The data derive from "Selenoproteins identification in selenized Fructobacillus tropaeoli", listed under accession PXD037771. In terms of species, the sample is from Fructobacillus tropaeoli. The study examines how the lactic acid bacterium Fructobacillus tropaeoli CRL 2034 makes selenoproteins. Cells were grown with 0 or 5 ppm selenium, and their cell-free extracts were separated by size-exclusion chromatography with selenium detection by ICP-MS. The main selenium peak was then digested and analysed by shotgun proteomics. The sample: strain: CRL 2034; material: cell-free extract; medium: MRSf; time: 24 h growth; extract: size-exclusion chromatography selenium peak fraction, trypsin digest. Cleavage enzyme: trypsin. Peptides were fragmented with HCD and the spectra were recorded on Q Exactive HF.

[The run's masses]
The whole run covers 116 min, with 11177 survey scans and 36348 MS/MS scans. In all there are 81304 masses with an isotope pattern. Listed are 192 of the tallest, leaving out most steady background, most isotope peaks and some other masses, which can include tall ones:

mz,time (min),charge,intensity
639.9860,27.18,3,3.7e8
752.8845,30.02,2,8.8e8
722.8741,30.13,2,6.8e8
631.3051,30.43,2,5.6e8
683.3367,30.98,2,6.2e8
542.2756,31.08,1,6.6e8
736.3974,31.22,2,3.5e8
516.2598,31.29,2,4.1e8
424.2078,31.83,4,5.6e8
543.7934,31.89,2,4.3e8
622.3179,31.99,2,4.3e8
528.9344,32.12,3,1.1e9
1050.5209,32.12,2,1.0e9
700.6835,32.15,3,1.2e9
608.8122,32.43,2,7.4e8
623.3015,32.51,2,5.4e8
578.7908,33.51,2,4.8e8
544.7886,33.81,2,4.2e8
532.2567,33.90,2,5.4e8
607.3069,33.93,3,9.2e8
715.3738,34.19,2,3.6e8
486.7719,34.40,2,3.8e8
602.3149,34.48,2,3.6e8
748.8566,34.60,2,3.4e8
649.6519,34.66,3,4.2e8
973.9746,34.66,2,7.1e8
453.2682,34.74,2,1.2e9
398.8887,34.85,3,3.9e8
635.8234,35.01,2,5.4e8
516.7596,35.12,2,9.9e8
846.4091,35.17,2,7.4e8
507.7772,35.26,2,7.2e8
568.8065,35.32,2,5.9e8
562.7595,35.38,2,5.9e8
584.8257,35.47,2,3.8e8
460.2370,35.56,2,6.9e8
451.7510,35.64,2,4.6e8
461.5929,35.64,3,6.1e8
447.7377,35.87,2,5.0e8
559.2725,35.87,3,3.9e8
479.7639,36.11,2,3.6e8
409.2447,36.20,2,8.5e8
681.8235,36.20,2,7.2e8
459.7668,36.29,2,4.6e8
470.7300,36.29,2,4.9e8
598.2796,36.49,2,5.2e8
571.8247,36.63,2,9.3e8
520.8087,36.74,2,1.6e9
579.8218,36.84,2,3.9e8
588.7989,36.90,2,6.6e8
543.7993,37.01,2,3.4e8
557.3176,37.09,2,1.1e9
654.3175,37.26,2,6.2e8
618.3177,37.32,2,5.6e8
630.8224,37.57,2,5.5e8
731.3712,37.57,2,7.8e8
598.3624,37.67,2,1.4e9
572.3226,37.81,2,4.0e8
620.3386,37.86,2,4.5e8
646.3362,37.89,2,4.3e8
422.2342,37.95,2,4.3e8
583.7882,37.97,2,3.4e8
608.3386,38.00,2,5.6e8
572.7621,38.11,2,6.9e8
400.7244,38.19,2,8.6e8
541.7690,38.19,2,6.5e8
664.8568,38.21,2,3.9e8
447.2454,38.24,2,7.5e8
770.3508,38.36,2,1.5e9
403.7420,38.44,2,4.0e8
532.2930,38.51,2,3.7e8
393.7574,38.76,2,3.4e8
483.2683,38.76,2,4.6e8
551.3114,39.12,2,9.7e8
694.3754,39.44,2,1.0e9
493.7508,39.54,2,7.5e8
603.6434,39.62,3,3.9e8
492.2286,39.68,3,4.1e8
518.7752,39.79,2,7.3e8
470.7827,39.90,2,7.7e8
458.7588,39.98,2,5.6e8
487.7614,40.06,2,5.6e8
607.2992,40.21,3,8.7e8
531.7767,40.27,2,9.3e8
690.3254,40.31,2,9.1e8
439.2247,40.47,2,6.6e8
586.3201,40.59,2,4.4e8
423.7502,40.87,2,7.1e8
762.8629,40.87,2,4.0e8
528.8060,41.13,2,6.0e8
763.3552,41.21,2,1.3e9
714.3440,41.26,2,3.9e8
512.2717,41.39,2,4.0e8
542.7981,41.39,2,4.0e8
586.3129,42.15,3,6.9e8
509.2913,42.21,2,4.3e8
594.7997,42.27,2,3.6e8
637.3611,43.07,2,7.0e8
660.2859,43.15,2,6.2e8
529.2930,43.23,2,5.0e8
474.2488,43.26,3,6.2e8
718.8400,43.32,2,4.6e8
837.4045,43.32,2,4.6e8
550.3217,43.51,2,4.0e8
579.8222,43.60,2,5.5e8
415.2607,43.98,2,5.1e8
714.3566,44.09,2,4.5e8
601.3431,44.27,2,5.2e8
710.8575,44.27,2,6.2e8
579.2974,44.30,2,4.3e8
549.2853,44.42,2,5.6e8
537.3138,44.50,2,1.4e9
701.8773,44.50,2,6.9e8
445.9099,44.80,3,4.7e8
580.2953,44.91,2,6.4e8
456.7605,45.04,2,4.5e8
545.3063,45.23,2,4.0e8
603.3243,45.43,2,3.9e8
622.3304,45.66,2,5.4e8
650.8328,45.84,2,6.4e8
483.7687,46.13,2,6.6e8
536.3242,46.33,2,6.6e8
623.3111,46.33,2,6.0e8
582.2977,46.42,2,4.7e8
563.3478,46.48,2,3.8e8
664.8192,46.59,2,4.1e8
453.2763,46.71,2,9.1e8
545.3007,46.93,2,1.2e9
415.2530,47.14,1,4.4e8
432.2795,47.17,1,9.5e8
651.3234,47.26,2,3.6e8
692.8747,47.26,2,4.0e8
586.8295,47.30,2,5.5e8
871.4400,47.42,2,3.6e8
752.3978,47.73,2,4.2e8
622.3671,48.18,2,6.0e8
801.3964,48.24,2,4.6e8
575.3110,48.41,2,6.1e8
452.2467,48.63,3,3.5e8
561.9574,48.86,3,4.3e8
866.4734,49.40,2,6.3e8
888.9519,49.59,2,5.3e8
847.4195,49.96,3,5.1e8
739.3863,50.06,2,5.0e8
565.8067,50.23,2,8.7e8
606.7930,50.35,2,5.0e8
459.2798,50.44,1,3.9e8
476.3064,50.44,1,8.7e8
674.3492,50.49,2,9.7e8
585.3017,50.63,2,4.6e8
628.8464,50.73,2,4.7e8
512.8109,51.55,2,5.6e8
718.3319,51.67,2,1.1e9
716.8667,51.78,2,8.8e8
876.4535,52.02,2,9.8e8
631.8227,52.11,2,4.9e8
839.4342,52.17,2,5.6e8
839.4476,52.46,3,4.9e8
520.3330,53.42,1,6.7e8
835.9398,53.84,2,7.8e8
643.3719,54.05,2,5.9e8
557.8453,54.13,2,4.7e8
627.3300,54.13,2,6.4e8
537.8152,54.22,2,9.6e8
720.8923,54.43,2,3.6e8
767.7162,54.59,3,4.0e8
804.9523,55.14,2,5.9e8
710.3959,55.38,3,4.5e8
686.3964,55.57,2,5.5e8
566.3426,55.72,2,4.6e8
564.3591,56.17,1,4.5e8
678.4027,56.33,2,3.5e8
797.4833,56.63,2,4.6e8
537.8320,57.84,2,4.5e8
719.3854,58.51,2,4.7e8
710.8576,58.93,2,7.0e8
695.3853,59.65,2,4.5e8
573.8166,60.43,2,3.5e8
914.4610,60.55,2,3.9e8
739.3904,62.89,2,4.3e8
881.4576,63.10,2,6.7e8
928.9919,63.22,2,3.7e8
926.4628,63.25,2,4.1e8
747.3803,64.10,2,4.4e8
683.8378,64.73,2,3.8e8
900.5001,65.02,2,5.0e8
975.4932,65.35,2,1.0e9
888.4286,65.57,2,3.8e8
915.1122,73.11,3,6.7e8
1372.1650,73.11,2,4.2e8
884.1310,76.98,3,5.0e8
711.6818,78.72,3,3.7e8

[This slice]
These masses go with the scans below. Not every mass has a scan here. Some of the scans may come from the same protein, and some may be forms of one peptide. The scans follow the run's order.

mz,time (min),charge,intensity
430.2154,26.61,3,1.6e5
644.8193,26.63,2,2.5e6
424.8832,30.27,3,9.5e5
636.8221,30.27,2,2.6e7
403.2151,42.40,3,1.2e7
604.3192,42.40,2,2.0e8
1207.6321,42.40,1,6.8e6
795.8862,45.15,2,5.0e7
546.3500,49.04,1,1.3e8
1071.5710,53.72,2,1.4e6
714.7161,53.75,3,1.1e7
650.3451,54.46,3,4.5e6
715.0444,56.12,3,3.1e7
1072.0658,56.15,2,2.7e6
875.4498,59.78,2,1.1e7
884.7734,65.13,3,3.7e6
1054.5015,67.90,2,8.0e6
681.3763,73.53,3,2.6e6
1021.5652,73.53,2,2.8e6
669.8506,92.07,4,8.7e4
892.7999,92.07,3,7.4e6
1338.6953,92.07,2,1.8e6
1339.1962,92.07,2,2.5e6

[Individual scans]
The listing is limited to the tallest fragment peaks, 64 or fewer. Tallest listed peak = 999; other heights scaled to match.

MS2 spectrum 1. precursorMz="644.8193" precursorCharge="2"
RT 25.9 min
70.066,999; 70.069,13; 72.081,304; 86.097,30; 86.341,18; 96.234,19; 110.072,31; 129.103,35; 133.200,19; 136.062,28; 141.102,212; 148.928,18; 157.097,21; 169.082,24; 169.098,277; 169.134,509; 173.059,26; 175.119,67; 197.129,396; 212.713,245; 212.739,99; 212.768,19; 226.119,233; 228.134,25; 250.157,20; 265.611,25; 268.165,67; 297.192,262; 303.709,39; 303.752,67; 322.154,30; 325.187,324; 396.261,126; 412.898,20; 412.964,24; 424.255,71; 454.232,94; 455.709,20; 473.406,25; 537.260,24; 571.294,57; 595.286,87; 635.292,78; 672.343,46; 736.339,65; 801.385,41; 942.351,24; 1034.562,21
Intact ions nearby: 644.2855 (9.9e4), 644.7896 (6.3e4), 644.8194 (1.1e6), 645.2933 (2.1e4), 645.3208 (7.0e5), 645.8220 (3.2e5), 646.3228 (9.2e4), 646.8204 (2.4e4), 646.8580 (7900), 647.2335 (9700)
Explained peaks: 175.12 (y1 +R); 322.15 (y2 +M[+15.9949]); 635.29 (y5 +GQQ); 736.34 (y6 +T); 595.29 (y11++); 197.13 (b2 +VP); 268.17 (b3 +A); 325.19 (b4 +G); 424.26 (b5 +V); 571.29 (y5-CH4SO); 672.34 (y6-CH4SO); 801.39 (y7-CH4SO); 250.16 (b3-H2O); 169.13 (a2); 297.19 (a4); 396.26 (a5); 129.10 (int. GV-CO); 141.10 (int. PA-CO); 157.10 (int. GV); 169.10 (int. PA); 226.12 (int. PAG); 228.13 (int. AGV); 454.23 (int. PAGVE); 70.07 (imm(P)); 72.08 (imm(V))
Candidates:
#1 VPAGVETGQQM[+15.9949]R [very high]

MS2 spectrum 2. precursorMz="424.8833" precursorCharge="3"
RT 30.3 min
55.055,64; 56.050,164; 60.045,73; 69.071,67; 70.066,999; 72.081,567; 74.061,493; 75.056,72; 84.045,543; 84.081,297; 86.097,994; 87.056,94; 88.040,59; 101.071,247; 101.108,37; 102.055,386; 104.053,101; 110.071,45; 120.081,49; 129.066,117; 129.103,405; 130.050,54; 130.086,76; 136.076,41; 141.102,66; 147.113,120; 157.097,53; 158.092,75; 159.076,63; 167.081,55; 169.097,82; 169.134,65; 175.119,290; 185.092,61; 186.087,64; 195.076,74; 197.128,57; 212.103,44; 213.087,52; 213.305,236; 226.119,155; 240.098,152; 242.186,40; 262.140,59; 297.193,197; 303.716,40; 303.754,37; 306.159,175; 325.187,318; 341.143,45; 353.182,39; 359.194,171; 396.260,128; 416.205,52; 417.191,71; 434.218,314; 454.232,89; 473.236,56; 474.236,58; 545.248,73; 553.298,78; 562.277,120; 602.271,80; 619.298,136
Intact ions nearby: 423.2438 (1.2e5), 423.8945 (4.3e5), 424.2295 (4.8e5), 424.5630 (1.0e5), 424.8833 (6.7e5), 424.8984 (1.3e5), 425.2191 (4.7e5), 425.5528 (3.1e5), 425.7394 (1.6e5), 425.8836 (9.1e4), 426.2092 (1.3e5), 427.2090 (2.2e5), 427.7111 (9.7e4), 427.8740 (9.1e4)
Relative to scan 1, this peptide measures about 16.00 Da lighter. The peaks in common include scan 1's b2, b4 and y1. Shifted by that mass: scan 1's y2 to 306.16, y5 to 619.30.
Explained peaks: 175.12 (y1 +R); 306.16 (y2 +M); 434.22 (y3 +Q); 562.28 (y4 +Q); 619.30 (y5 +G); 197.13 (b2 +VP); 325.19 (b4 +AG); 553.30 (b6 +VE); 158.09 (y1-NH3); 416.21 (y3-H2O); 417.19 (y3-NH3); 545.25 (y4-NH3); 602.27 (y5-NH3); 169.13 (a2); 297.19 (a4); 226.12 (int. PAG); 454.23 (int. PAGVE); 70.07 (imm(P)); 72.08 (imm(V)); 74.06 (imm(T)); 84.05 (imm(E-H2O)); 101.07 (imm(Q)); 102.06 (imm(E)); 104.05 (imm(M))
Candidates:
#1 VPAGVETGQQMR [very high]

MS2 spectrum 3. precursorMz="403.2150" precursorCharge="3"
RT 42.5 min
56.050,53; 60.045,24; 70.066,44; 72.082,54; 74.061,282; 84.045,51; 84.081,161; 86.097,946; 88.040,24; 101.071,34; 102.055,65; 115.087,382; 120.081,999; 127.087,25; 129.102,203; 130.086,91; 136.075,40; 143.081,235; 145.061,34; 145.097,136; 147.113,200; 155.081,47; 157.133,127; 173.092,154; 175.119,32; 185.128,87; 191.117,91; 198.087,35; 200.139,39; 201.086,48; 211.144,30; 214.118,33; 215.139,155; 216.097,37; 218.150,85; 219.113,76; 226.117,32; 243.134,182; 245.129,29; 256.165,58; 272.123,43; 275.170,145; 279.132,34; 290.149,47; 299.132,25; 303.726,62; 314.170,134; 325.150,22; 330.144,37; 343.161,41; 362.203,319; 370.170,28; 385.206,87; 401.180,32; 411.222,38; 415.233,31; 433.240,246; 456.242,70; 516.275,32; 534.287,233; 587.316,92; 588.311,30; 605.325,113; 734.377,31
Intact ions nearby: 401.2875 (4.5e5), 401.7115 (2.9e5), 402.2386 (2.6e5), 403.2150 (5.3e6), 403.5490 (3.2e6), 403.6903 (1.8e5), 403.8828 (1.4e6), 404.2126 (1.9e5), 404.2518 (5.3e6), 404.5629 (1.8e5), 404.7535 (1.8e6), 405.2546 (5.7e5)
Explained peaks: 147.11 (y1 +K); 74.06 (y1++); 218.15 (y2 +A); 275.17 (y3 +G); 362.20 (y4 +S); 433.24 (y5 +A); 534.29 (y6 +T); 605.33 (y7 +A); 143.08 (b2 +AA); 256.17 (b3 +L); 385.21 (b4 +E); 456.24 (b5 +A); 129.10 (y1-H2O); 130.09 (y1-NH3); 200.14 (y2-H2O); 173.09 (y4-NH3++); 415.23 (y5-H2O); 516.28 (y6-H2O); 587.32 (y7-H2O); 734.38 (y8-H2O); 115.09 (a2); 145.06 (int. SG); 157.13 (int. AL-CO); 185.13 (int. AL); 191.12 (int. AF-CO); 198.09 (int. ASG-H2O); 201.09 (int. EA); 215.14 (int. LE-CO); 216.10 (int. ASG); 219.11 (int. AF); 243.13 (int. LE); 290.15 (int. AFA); 314.17 (int. ALE); 60.05 (imm(S)); 84.05 (imm(E-H2O)); 84.08 (imm(K-NH3)); 86.10 (imm(L/I)); 102.06 (imm(E)); 120.08 (imm(F))
Candidates:
#1 AALEAFATASGAK [very high]

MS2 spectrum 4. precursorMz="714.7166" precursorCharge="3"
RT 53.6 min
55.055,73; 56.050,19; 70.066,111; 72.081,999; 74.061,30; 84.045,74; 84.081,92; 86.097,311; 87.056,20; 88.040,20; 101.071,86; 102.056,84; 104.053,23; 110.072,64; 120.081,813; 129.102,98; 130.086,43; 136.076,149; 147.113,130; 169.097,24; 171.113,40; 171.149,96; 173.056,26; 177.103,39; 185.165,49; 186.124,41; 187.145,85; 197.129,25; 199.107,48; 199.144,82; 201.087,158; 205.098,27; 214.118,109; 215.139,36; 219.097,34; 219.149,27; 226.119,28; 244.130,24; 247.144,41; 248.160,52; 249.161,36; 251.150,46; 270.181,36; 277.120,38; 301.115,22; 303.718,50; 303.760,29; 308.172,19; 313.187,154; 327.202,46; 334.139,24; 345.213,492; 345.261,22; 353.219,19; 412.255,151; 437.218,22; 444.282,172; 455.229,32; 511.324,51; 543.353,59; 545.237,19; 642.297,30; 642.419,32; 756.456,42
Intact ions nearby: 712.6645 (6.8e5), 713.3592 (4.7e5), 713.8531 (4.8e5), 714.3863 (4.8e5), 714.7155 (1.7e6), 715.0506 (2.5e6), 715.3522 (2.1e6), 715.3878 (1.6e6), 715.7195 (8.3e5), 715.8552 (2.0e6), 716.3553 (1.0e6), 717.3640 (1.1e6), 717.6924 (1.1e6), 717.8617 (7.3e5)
Explained peaks: 147.11 (y1 +K); 74.06 (y1++); 248.16 (y2 +T); 345.21 (y3 +P); 444.28 (y4 +V); 543.35 (y5 +V); 642.42 (y6 +V); 756.46 (y7 +N); 251.15 (b2 +LH); 308.17 (b3 +G); 642.30 (b6 +NGY); 545.24 (b10++); 129.10 (y1-H2O); 130.09 (y1-NH3); 327.20 (y3-H2O); 171.11 (int. PT-CO); 171.15 (int. VV-CO); 173.06 (int. GD); 186.12 (int. VN-CO); 197.13 (int. VP); 199.11 (int. PT); 199.14 (int. VV); 214.12 (int. VN); 219.15 (int. FV-CO); 247.14 (int. FV); 301.12 (int. GDQ); 313.19 (int. VVN); 412.26 (int. VVVN); 70.07 (imm(P)); 72.08 (imm(V)); 84.05 (imm(Q-NH3)); 84.08 (imm(K-NH3)); 86.10 (imm(L/I)); 87.06 (imm(N)); 88.04 (imm(D)); 101.07 (imm(Q)); 110.07 (imm(H)); 120.08 (imm(F)); 136.08 (imm(Y))
Candidates:
#1 LHGNGYGDQFVVVNVVVPTK [very high]

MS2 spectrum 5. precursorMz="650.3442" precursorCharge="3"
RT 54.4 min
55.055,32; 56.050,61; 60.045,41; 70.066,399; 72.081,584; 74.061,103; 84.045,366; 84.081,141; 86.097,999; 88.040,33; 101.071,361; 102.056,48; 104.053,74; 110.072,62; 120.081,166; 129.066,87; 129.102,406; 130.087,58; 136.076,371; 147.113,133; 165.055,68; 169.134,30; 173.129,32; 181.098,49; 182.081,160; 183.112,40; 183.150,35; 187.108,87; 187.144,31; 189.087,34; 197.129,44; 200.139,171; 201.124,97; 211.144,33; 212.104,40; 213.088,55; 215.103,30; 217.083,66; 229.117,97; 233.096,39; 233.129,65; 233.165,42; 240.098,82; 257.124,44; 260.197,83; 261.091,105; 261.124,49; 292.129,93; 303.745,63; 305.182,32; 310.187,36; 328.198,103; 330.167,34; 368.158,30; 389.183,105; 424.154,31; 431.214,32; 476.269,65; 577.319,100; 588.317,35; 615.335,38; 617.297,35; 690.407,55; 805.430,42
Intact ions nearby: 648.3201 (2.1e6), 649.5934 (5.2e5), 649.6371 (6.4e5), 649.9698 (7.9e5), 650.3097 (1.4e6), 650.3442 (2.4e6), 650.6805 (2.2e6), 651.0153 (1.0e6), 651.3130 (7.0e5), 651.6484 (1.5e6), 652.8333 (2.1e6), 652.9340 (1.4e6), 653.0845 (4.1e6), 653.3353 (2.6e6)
Explained peaks: 147.11 (y1 +K); 74.06 (y1++); 260.20 (y2 +L); 476.27 (y4 +SE); 577.32 (y5 +T); 690.41 (y6 +L); 805.43 (y7 +D); 200.14 (b2 +AK); 328.20 (b3 +Q); 588.32 (b5 +PY); 129.10 (y1-H2O); 130.09 (y1-NH3); 183.11 (b2-NH3); 310.19 (b3-H2O); 173.13 (int. VT-CO); 187.11 (int. DV-CO); 189.09 (int. TS); 201.12 (int. VT); 215.10 (int. DV); 217.08 (int. TD); 229.12 (int. ID); 233.13 (int. PY-CO); 261.12 (int. PY); 292.13 (int. YQ); 330.17 (int. TDL); 389.18 (int. QPY); 431.21 (int. TDLT); 617.30 (int. PYQID); 60.05 (imm(S)); 70.07 (imm(P)); 72.08 (imm(V)); 84.05 (imm(E-H2O)); 84.08 (imm(K-NH3)); 86.10 (imm(L/I)); 88.04 (imm(D)); 101.07 (imm(Q)); 102.06 (imm(E)); 136.08 (imm(Y))
Candidates:
#1 AKQPYQIDVTDLTSELK [very high]

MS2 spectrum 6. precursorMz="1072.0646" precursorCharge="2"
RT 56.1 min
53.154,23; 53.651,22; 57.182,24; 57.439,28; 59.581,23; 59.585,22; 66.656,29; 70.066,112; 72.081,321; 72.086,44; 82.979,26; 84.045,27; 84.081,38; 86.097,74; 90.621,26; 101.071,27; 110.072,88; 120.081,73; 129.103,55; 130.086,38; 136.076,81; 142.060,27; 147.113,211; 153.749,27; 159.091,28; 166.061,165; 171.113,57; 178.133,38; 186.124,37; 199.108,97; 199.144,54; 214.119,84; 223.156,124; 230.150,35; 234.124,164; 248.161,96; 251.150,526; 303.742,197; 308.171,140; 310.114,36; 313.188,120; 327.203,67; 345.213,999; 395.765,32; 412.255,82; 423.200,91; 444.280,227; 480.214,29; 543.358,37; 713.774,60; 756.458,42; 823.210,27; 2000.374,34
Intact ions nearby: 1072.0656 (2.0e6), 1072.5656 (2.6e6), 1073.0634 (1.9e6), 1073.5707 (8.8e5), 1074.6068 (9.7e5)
Compared with scan 4, this peptide measures about 0.99 Da heavier. The peaks in common include that scan's b2, b3, y1, y2, y3, y4, y5 and y7.
Explained peaks: 147.11 (y1 +K); 248.16 (y2 +T); 345.21 (y3 +P); 444.28 (y4 +V); 543.36 (y5 +V); 756.46 (y7 +NV); 251.15 (b2 +LH); 308.17 (b3 +G); 423.20 (b4 +N[+0.9840]); 480.21 (b5 +G); 129.10 (y1-H2O); 130.09 (y1-NH3); 230.15 (y2-H2O); 327.20 (y3-H2O); 223.16 (a2); 171.11 (int. PT-CO); 186.12 (int. VN-CO); 199.11 (int. PT); 199.14 (int. VV); 214.12 (int. VN); 310.11 (int. HGN[+0.9840]); 313.19 (int. VVN); 412.26 (int. VVVN); 70.07 (imm(P)); 72.08 (imm(V)); 84.05 (imm(Q-NH3)); 84.08 (imm(K-NH3)); 86.10 (imm(L/I)); 101.07 (imm(Q)); 110.07 (imm(H)); 120.08 (imm(F)); 136.08 (imm(Y))
Candidates:
#1 LHGN[+0.9840]GYGDQFVVVNVVVPTK [high]

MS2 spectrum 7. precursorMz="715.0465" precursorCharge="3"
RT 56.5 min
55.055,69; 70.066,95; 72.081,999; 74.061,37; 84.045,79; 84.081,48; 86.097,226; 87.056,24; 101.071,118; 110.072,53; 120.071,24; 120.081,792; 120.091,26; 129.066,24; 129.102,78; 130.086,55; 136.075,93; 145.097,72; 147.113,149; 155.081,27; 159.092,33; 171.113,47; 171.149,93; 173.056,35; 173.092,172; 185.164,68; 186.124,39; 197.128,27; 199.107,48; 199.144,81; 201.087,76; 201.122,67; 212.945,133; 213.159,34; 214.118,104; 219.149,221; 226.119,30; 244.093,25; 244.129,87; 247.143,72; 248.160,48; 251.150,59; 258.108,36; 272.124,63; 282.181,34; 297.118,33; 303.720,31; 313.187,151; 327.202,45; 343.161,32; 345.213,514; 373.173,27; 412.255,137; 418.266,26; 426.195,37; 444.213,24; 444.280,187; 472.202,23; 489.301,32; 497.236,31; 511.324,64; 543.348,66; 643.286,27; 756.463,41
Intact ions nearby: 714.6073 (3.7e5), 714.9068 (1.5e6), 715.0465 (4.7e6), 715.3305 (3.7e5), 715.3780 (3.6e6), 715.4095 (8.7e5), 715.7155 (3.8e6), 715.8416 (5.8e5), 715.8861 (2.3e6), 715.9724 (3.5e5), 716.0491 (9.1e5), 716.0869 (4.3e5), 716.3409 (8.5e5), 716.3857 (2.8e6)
Same neutral mass as scan 6, in a different charge state and at about the same time. Shared peaks include that scan's b2, y1, y2, y3, y4, y5 and y7.
Explained peaks: 147.11 (y1 +K); 74.06 (y1++); 248.16 (y2 +T); 345.21 (y3 +P); 444.28 (y4 +V); 543.35 (y5 +V); 756.46 (y7 +NV); 251.15 (b2 +LH); 643.29 (b6); 472.20 (b9++ +GDQ); 129.10 (y1-H2O); 130.09 (y1-NH3); 327.20 (y3-H2O); 171.11 (int. PT-CO); 171.15 (int. VV-CO); 173.06 (int. GN[+0.9840]); 186.12 (int. VN-CO); 197.13 (int. VP); 199.11 (int. PT); 199.14 (int. VV); 214.12 (int. VN); 219.15 (int. FV-CO); 244.09 (int. DQ); 247.14 (int. FV); 313.19 (int. VVN); 412.26 (int. VVVN); 70.07 (imm(P)); 72.08 (imm(V)); 84.05 (imm(Q-NH3)); 84.08 (imm(K-NH3)); 86.10 (imm(L/I)); 87.06 (imm(N)); 101.07 (imm(Q)); 110.07 (imm(H)); 120.08 (imm(F)); 136.08 (imm(Y))
Candidates:
#1 LHGN[+0.9840]GYGDQFVVVNVVVPTK [moderate]

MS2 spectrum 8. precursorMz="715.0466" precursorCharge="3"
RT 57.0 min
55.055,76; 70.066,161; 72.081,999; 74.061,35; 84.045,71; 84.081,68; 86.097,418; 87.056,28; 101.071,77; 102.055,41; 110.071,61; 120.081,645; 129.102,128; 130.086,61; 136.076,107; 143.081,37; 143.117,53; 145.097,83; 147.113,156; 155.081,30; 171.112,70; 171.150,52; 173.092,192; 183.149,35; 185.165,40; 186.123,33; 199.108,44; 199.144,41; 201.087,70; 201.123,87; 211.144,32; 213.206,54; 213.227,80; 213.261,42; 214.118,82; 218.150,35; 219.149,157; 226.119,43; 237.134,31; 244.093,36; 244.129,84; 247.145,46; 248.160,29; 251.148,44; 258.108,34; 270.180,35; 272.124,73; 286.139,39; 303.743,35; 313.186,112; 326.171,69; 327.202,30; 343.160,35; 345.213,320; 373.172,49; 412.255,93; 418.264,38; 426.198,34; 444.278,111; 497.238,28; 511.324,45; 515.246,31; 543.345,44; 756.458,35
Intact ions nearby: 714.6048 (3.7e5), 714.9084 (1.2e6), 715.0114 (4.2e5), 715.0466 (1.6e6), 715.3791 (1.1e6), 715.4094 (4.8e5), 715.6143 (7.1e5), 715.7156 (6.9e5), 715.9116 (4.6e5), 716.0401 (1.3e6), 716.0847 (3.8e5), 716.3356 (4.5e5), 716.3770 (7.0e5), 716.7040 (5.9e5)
Explained peaks: 147.11 (y1 +K); 74.06 (y1++); 248.16 (y2 +T); 345.21 (y3 +P); 444.28 (y4 +V); 543.35 (y5 +V); 756.46 (y7 +NV); 251.15 (b2 +LH); 129.10 (y1-H2O); 130.09 (y1-NH3); 327.20 (y3-H2O); 171.11 (int. PT-CO); 171.15 (int. VV-CO); 186.12 (int. VN-CO); 199.11 (int. PT); 199.14 (int. VV); 214.12 (int. VN); 219.15 (int. FV-CO); 244.09 (int. DQ); 247.15 (int. FV); 313.19 (int. VVN); 412.26 (int. VVVN); 70.07 (imm(P)); 72.08 (imm(V)); 84.05 (imm(Q-NH3)); 84.08 (imm(K-NH3)); 86.10 (imm(L/I)); 87.06 (imm(N)); 101.07 (imm(Q)); 110.07 (imm(H)); 120.08 (imm(F)); 136.08 (imm(Y))
Candidates:
#1 LHGN[+0.9840]GYGDQFVVVNVVVPTK [very low]

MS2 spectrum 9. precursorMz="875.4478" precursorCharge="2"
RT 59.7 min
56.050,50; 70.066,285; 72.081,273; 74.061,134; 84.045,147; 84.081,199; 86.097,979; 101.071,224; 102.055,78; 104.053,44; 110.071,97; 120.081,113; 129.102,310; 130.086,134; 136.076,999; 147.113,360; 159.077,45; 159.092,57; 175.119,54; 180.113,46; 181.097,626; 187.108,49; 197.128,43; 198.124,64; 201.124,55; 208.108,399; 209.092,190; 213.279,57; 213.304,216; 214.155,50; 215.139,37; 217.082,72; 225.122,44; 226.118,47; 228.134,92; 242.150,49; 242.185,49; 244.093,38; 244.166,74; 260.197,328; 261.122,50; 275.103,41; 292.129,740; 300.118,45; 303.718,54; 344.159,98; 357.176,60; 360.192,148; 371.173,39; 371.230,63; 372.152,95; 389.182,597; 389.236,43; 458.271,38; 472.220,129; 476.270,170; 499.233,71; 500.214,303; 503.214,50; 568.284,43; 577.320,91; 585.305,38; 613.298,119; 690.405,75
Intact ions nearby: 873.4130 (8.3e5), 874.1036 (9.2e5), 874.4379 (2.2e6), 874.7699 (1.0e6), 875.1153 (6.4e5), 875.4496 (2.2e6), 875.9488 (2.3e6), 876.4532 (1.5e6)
Relative to scan 5, the neutral mass is about 199.13 Da lighter. Recurring here: that scan's y1, y2, y4, y5 and y6. Moved by the same mass: that scan's b5 to 389.18 (b3 here).
Explained peaks: 147.11 (y1 +K); 260.20 (y2 +L); 389.24 (y3 +E); 476.27 (y4 +S); 577.32 (y5 +T); 690.41 (y6 +L); 226.12 (b2 +QP); 389.18 (b3 +Y); 129.10 (y1-H2O); 130.09 (y1-NH3); 242.19 (y2-H2O); 371.23 (y3-H2O); 208.11 (b2-H2O); 209.09 (b2-NH3); 371.17 (b3-H2O); 372.15 (b3-NH3); 499.23 (b4-H2O); 500.21 (b4-NH3); 613.30 (b5-NH3); 101.07 (a1); 198.12 (a2); 197.13 (int. LT-H2O); 201.12 (int. VT); 214.16 (int. QI-CO); 215.14 (int. LT); 217.08 (int. TD); 242.15 (int. QI); 261.12 (int. PY); 292.13 (int. YQ); 357.18 (int. QID); 70.07 (imm(P)); 72.08 (imm(V)); 74.06 (imm(T)); 84.05 (imm(E-H2O)); 84.08 (imm(K-NH3)); 86.10 (imm(L/I)); 102.06 (imm(E)); 136.08 (imm(Y))
Candidates:
#1 QPYQIDVTDLTSELK [very high]

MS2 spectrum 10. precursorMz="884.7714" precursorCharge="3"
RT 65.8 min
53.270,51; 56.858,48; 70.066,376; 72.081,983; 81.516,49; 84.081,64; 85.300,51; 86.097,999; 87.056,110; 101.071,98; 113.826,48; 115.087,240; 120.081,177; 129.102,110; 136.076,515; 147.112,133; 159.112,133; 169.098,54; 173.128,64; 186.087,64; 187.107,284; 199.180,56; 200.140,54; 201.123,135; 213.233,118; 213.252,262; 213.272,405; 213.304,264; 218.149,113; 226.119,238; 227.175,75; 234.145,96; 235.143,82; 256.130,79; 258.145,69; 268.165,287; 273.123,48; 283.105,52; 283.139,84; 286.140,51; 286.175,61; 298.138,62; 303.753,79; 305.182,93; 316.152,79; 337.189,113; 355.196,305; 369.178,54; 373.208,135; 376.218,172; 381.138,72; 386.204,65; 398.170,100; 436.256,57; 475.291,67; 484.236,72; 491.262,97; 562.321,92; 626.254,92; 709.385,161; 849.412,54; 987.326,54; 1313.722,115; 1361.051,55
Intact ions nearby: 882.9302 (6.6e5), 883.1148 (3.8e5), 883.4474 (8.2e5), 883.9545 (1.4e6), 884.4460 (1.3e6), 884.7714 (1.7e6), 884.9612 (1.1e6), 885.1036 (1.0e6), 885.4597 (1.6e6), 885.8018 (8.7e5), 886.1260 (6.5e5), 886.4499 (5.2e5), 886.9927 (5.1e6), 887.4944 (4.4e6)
Explained peaks: 147.11 (y1 +K); 234.15 (y2 +S); 305.18 (y3 +A); 376.22 (y4 +A); 475.29 (y5 +V); 562.32 (y6 +S); 709.39 (y7 +F); 355.20 (y7++); 201.12 (b2 +LS); 258.15 (b3 +G); 386.20 (b4 +Q); 129.10 (y1-H2O); 369.18 (b4-NH3); 173.13 (a2); 159.11 (int. SV-CO); 169.10 (int. SV-H2O); 186.09 (int. GQ); 187.11 (int. SV); 226.12 (int. PQ); 283.14 (int. GPQ); 286.14 (int. GDL); 398.17 (int. PQGD); 70.07 (imm(P)); 72.08 (imm(V)); 84.08 (imm(K-NH3)); 86.10 (imm(L/I)); 87.06 (imm(N)); 101.07 (imm(Q)); 120.08 (imm(F)); 136.08 (imm(Y))
Candidates:
#1 LSGQGEDGVNGGPQGDLYVVFSVAASK at M+1 [high]

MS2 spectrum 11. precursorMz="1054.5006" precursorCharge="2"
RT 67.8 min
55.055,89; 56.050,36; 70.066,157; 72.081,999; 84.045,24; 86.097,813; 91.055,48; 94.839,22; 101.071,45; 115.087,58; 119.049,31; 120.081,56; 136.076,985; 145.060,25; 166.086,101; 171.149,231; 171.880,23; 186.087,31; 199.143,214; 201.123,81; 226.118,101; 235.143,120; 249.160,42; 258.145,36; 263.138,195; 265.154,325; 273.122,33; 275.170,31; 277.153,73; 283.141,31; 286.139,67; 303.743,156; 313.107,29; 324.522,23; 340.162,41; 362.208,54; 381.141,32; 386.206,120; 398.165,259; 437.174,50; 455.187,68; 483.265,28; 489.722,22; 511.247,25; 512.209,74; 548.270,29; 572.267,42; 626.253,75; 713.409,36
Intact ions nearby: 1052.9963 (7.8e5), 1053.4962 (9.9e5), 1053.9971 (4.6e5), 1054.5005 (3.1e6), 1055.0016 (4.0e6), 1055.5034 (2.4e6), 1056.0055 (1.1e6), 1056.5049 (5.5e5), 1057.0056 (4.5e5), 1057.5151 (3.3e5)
Explained peaks: 166.09 (y1 +F); 265.15 (y2 +V); 201.12 (b2 +LS); 258.15 (b3 +G); 386.21 (b4 +Q); 572.27 (b6 +GE); 145.06 (int. SG); 171.15 (int. VV-CO); 186.09 (int. GQ); 199.14 (int. VV); 226.12 (int. PQ); 235.14 (int. YV-CO); 249.16 (int. LY-CO); 263.14 (int. YV); 277.15 (int. LY); 283.14 (int. GPQ); 286.14 (int. GDL); 340.16 (int. GGPQ); 362.21 (int. YVV); 398.17 (int. PQGD); 511.25 (int. PQGDL); 70.07 (imm(P)); 72.08 (imm(V)); 84.05 (imm(E-H2O)); 86.10 (imm(L/I)); 101.07 (imm(Q)); 120.08 (imm(F)); 136.08 (imm(Y))
Candidates:
#1 LSGQGEDGVNGGPQGDLYVVF [moderate]

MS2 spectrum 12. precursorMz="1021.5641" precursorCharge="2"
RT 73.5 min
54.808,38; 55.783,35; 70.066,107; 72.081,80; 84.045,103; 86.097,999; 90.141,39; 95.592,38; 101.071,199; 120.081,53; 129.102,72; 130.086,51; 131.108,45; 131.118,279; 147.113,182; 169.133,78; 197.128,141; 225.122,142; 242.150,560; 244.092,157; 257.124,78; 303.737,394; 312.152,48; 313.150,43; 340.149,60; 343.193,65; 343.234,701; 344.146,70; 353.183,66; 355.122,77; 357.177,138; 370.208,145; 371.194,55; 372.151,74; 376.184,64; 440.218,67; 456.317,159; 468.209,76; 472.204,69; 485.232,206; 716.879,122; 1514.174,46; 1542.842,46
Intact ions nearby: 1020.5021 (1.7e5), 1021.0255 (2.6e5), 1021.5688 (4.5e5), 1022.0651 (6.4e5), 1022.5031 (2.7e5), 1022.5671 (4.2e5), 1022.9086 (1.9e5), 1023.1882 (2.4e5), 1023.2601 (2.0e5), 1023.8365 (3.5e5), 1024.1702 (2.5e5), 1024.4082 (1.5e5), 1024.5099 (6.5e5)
Explained peaks: 147.11 (y1 +K); 343.23 (y3 +PV); 456.32 (y4 +I); 242.15 (b2 +LQ); 370.21 (b3 +Q); 485.23 (b4 +D); 129.10 (y1-H2O); 130.09 (y1-NH3); 225.12 (b2-NH3); 353.18 (b3-NH3); 468.21 (b4-NH3); 169.13 (int. PV-CO); 197.13 (int. PV); 244.09 (int. QD); 257.12 (int. QQ); 344.15 (int. DID); 357.18 (int. QDI); 371.19 (int. LGAE); 372.15 (int. QQD); 376.18 (int. IDF); 472.20 (int. QDID); 70.07 (imm(P)); 72.08 (imm(V)); 84.05 (imm(E-H2O)); 86.10 (imm(L/I)); 101.07 (imm(Q)); 120.08 (imm(F))
Candidates:
#1 LQQDIDFITAALGAEIPVK [high]

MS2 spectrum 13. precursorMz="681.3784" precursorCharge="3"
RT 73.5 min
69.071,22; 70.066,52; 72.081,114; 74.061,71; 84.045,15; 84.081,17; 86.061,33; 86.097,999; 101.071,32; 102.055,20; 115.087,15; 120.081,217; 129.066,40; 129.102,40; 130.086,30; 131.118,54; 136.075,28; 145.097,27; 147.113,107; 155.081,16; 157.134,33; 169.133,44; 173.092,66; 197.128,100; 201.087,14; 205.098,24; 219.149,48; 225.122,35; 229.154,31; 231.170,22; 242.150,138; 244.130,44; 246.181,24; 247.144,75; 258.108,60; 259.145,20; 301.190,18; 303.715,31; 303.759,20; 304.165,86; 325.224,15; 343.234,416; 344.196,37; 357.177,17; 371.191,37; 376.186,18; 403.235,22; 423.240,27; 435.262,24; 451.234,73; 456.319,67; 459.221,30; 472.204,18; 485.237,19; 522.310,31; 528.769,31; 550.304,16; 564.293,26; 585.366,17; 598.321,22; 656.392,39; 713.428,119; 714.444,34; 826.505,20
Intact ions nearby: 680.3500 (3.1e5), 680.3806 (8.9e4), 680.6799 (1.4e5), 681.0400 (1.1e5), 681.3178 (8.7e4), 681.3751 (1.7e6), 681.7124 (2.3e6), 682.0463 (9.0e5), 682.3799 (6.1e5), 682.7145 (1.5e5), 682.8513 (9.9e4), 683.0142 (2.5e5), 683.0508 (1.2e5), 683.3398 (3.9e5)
The same neutral mass as scan 12, in a different charge state and at about the same time. The peaks in common include scan 12's b2, b4, y1, y3 and y4.
Explained peaks: 147.11 (y1 +K); 74.06 (y1++); 246.18 (y2 +V); 343.23 (y3 +P); 456.32 (y4 +I); 585.37 (y5 +E); 656.39 (y6 +A); 713.43 (y7 +G); 826.51 (y8 +L); 242.15 (b2 +LQ); 485.24 (b4 +QD); 598.32 (b5 +I); 129.10 (y1-H2O); 130.09 (y1-NH3); 229.15 (y2-NH3); 325.22 (y3-H2O); 225.12 (b2-NH3); 129.07 (int. GA); 145.10 (int. TA-CO); 155.08 (int. TA-H2O); 169.13 (int. PV-CO); 173.09 (int. TA); 197.13 (int. PV); 201.09 (int. AE); 244.13 (int. TAA); 258.11 (int. GAE); 357.18 (int. QDI); 371.19 (int. LGAE); 376.19 (int. IDF); 472.20 (int. QDID); 70.07 (imm(P)); 72.08 (imm(V)); 84.05 (imm(E-H2O)); 84.08 (imm(K-NH3)); 86.10 (imm(L/I)); 101.07 (imm(Q)); 102.06 (imm(E)); 120.08 (imm(F))
Candidates:
#1 LQQDIDFITAALGAEIPVK [very high]

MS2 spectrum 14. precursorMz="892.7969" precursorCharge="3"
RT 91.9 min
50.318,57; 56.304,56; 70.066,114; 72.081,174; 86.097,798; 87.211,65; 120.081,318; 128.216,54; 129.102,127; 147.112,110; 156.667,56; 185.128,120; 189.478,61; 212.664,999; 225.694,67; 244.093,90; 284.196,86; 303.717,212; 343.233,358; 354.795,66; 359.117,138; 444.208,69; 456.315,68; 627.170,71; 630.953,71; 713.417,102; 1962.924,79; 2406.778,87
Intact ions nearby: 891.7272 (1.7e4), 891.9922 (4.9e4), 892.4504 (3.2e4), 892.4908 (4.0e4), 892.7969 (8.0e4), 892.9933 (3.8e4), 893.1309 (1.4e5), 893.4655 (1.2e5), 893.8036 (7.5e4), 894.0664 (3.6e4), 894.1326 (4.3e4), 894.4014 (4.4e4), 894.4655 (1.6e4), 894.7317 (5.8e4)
Compared with scan 12, this peptide measures about 634.26 Da heavier. Recurring here: scan 12's y1, y3 and y4.
Explained peaks: 147.11 (y1 +K); 343.23 (y3 +PV); 456.32 (y4 +I); 713.42 (y7 +GAE); 244.09 (b3 +DGA); 359.12 (b4 +D); 129.10 (y1-H2O); 185.13 (int. AL); 70.07 (imm(P)); 72.08 (imm(V)); 86.10 (imm(L/I)); 120.08 (imm(F))
Candidates:
#1 DGADIYLQQDIDFITAALGAEIPVK [high]

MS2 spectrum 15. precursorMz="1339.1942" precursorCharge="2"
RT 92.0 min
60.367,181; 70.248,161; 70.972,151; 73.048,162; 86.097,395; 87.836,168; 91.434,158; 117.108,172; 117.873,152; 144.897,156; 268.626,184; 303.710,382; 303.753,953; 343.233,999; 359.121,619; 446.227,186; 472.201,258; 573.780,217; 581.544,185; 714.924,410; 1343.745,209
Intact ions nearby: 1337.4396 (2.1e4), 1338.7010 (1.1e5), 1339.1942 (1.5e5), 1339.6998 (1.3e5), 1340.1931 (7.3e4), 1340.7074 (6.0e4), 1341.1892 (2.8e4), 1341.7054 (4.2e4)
Explained peaks: 343.23 (y3 +PVK); 359.12 (b4); 472.20 (b5 +I); 86.10 (imm(L/I))
Candidates:
#1 DGADIYLQQDIDFITAALGAEIPVK at M+1 [low]

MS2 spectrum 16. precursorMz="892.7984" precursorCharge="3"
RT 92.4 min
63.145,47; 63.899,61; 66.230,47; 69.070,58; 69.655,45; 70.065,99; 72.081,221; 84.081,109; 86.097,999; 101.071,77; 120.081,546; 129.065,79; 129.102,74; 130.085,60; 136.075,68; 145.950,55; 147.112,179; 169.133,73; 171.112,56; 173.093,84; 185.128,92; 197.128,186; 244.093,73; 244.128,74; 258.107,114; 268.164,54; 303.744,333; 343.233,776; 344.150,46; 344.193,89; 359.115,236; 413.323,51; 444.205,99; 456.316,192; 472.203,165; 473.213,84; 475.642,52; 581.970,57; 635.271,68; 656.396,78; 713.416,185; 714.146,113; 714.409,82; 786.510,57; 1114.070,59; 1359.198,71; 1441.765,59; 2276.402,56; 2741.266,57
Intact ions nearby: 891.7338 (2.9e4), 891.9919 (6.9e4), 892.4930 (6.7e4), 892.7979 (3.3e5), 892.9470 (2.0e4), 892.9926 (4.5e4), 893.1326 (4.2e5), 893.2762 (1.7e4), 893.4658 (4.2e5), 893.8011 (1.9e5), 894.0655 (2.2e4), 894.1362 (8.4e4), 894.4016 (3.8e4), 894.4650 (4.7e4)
The same precursor as scan 14 and at about the same time. Shared peaks include scan 14's b3, b4, y1, y3, y4 and y7.
Explained peaks: 147.11 (y1 +K); 343.23 (y3 +PV); 456.32 (y4 +I); 656.40 (y6 +AE); 713.42 (y7 +G); 244.09 (b3 +DGA); 359.12 (b4 +D); 472.20 (b5 +I); 635.27 (b6 +Y); 129.10 (y1-H2O); 130.09 (y1-NH3); 444.21 (a5); 129.07 (int. GA); 169.13 (int. PV-CO); 171.11 (int. LG); 173.09 (int. TA); 185.13 (int. AL); 197.13 (int. PV); 244.13 (int. TAA); 258.11 (int. GAE); 70.07 (imm(P)); 72.08 (imm(V)); 84.08 (imm(K-NH3)); 86.10 (imm(L/I)); 101.07 (imm(Q)); 120.08 (imm(F)); 136.08 (imm(Y))
Candidates:
#1 DGADIYLQQDIDFITAALGAEIPVK [high]

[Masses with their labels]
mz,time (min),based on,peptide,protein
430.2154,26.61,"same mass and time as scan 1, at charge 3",VPAGVETGQQM[+15.9949]R,DnaJ-class molecular chaperone with C-terminal Zn finger domain (DnaJ) (A0ABN9YM64)
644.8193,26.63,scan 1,VPAGVETGQQM[+15.9949]R,DnaJ-class molecular chaperone with C-terminal Zn finger domain (DnaJ) (A0ABN9YM64)
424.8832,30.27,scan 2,VPAGVETGQQMR,DnaJ-class molecular chaperone with C-terminal Zn finger domain (DnaJ) (A0ABN9YM64)
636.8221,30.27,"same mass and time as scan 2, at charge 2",VPAGVETGQQMR,DnaJ-class molecular chaperone with C-terminal Zn finger domain (DnaJ) (A0ABN9YM64)
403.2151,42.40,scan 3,AALEAFATASGAK,DnaJ-class molecular chaperone with C-terminal Zn finger domain (DnaJ) (A0ABN9YM64)
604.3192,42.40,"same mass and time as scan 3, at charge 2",AALEAFATASGAK,DnaJ-class molecular chaperone with C-terminal Zn finger domain (DnaJ) (A0ABN9YM64)
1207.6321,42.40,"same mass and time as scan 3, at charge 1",AALEAFATASGAK,DnaJ-class molecular chaperone with C-terminal Zn finger domain (DnaJ) (A0ABN9YM64)
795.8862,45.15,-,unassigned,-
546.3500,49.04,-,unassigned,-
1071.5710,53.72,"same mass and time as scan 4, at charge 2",LHGNGYGDQFVVVNVVVPTK,DnaJ-class molecular chaperone with C-terminal Zn finger domain (DnaJ) (A0ABN9YM64)
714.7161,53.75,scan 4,LHGNGYGDQFVVVNVVVPTK,DnaJ-class molecular chaperone with C-terminal Zn finger domain (DnaJ) (A0ABN9YM64)
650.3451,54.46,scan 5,AKQPYQIDVTDLTSELK,pacL
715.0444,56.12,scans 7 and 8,LHGN[+0.9840]GYGDQFVVVNVVVPTK (uncertain),"DnaJ-class molecular chaperone with C-terminal Zn finger domain (DnaJ) (A0ABN9YM64), if the peptide is right"
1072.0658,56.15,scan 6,LHGN[+0.9840]GYGDQFVVVNVVVPTK,DnaJ-class molecular chaperone with C-terminal Zn finger domain (DnaJ) (A0ABN9YM64)
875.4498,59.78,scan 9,QPYQIDVTDLTSELK,pacL
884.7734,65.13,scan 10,LSGQGEDGVNGGPQGDLYVVFSVAASK at M+1,DnaJ-class molecular chaperone with C-terminal Zn finger domain (DnaJ) (A0ABN9YM64)
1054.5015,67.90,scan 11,LSGQGEDGVNGGPQGDLYVVF (uncertain),"DnaJ-class molecular chaperone with C-terminal Zn finger domain (DnaJ) (A0ABN9YM64), if the peptide is right"
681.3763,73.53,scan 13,LQQDIDFITAALGAEIPVK,DnaJ-class molecular chaperone with C-terminal Zn finger domain (DnaJ) (A0ABN9YM64)
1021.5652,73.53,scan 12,LQQDIDFITAALGAEIPVK,DnaJ-class molecular chaperone with C-terminal Zn finger domain (DnaJ) (A0ABN9YM64)
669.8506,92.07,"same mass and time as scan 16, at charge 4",DGADIYLQQDIDFITAALGAEIPVK,DnaJ-class molecular chaperone with C-terminal Zn finger domain (DnaJ) (A0ABN9YM64)
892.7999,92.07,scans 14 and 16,DGADIYLQQDIDFITAALGAEIPVK,DnaJ-class molecular chaperone with C-terminal Zn finger domain (DnaJ) (A0ABN9YM64)
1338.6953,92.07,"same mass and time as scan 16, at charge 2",DGADIYLQQDIDFITAALGAEIPVK,DnaJ-class molecular chaperone with C-terminal Zn finger domain (DnaJ) (A0ABN9YM64)
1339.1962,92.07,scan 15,DGADIYLQQDIDFITAALGAEIPVK at M+1 (uncertain),"DnaJ-class molecular chaperone with C-terminal Zn finger domain (DnaJ) (A0ABN9YM64), if the peptide is right"

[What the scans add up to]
- Scans 1, 2, 3, 4, 6, 10, 12, 13, 14 and 16: 6 peptides of DnaJ-class molecular chaperone with C-terminal Zn finger domain (DnaJ) (R53137_KAKDMLNK_00125, A0ABN9YM64). These scans cover residues 157-195, 201-225, 255-274 and 281-293 of its 303 residues. Scans 7, 8, 11 and 15 may belong here too.
- Scans 5 and 9: 2 peptides of P-type Ca(2+) transporter (pacL, A0A3F3H4F5). These scans cover residues 2-18 of its 892 residues.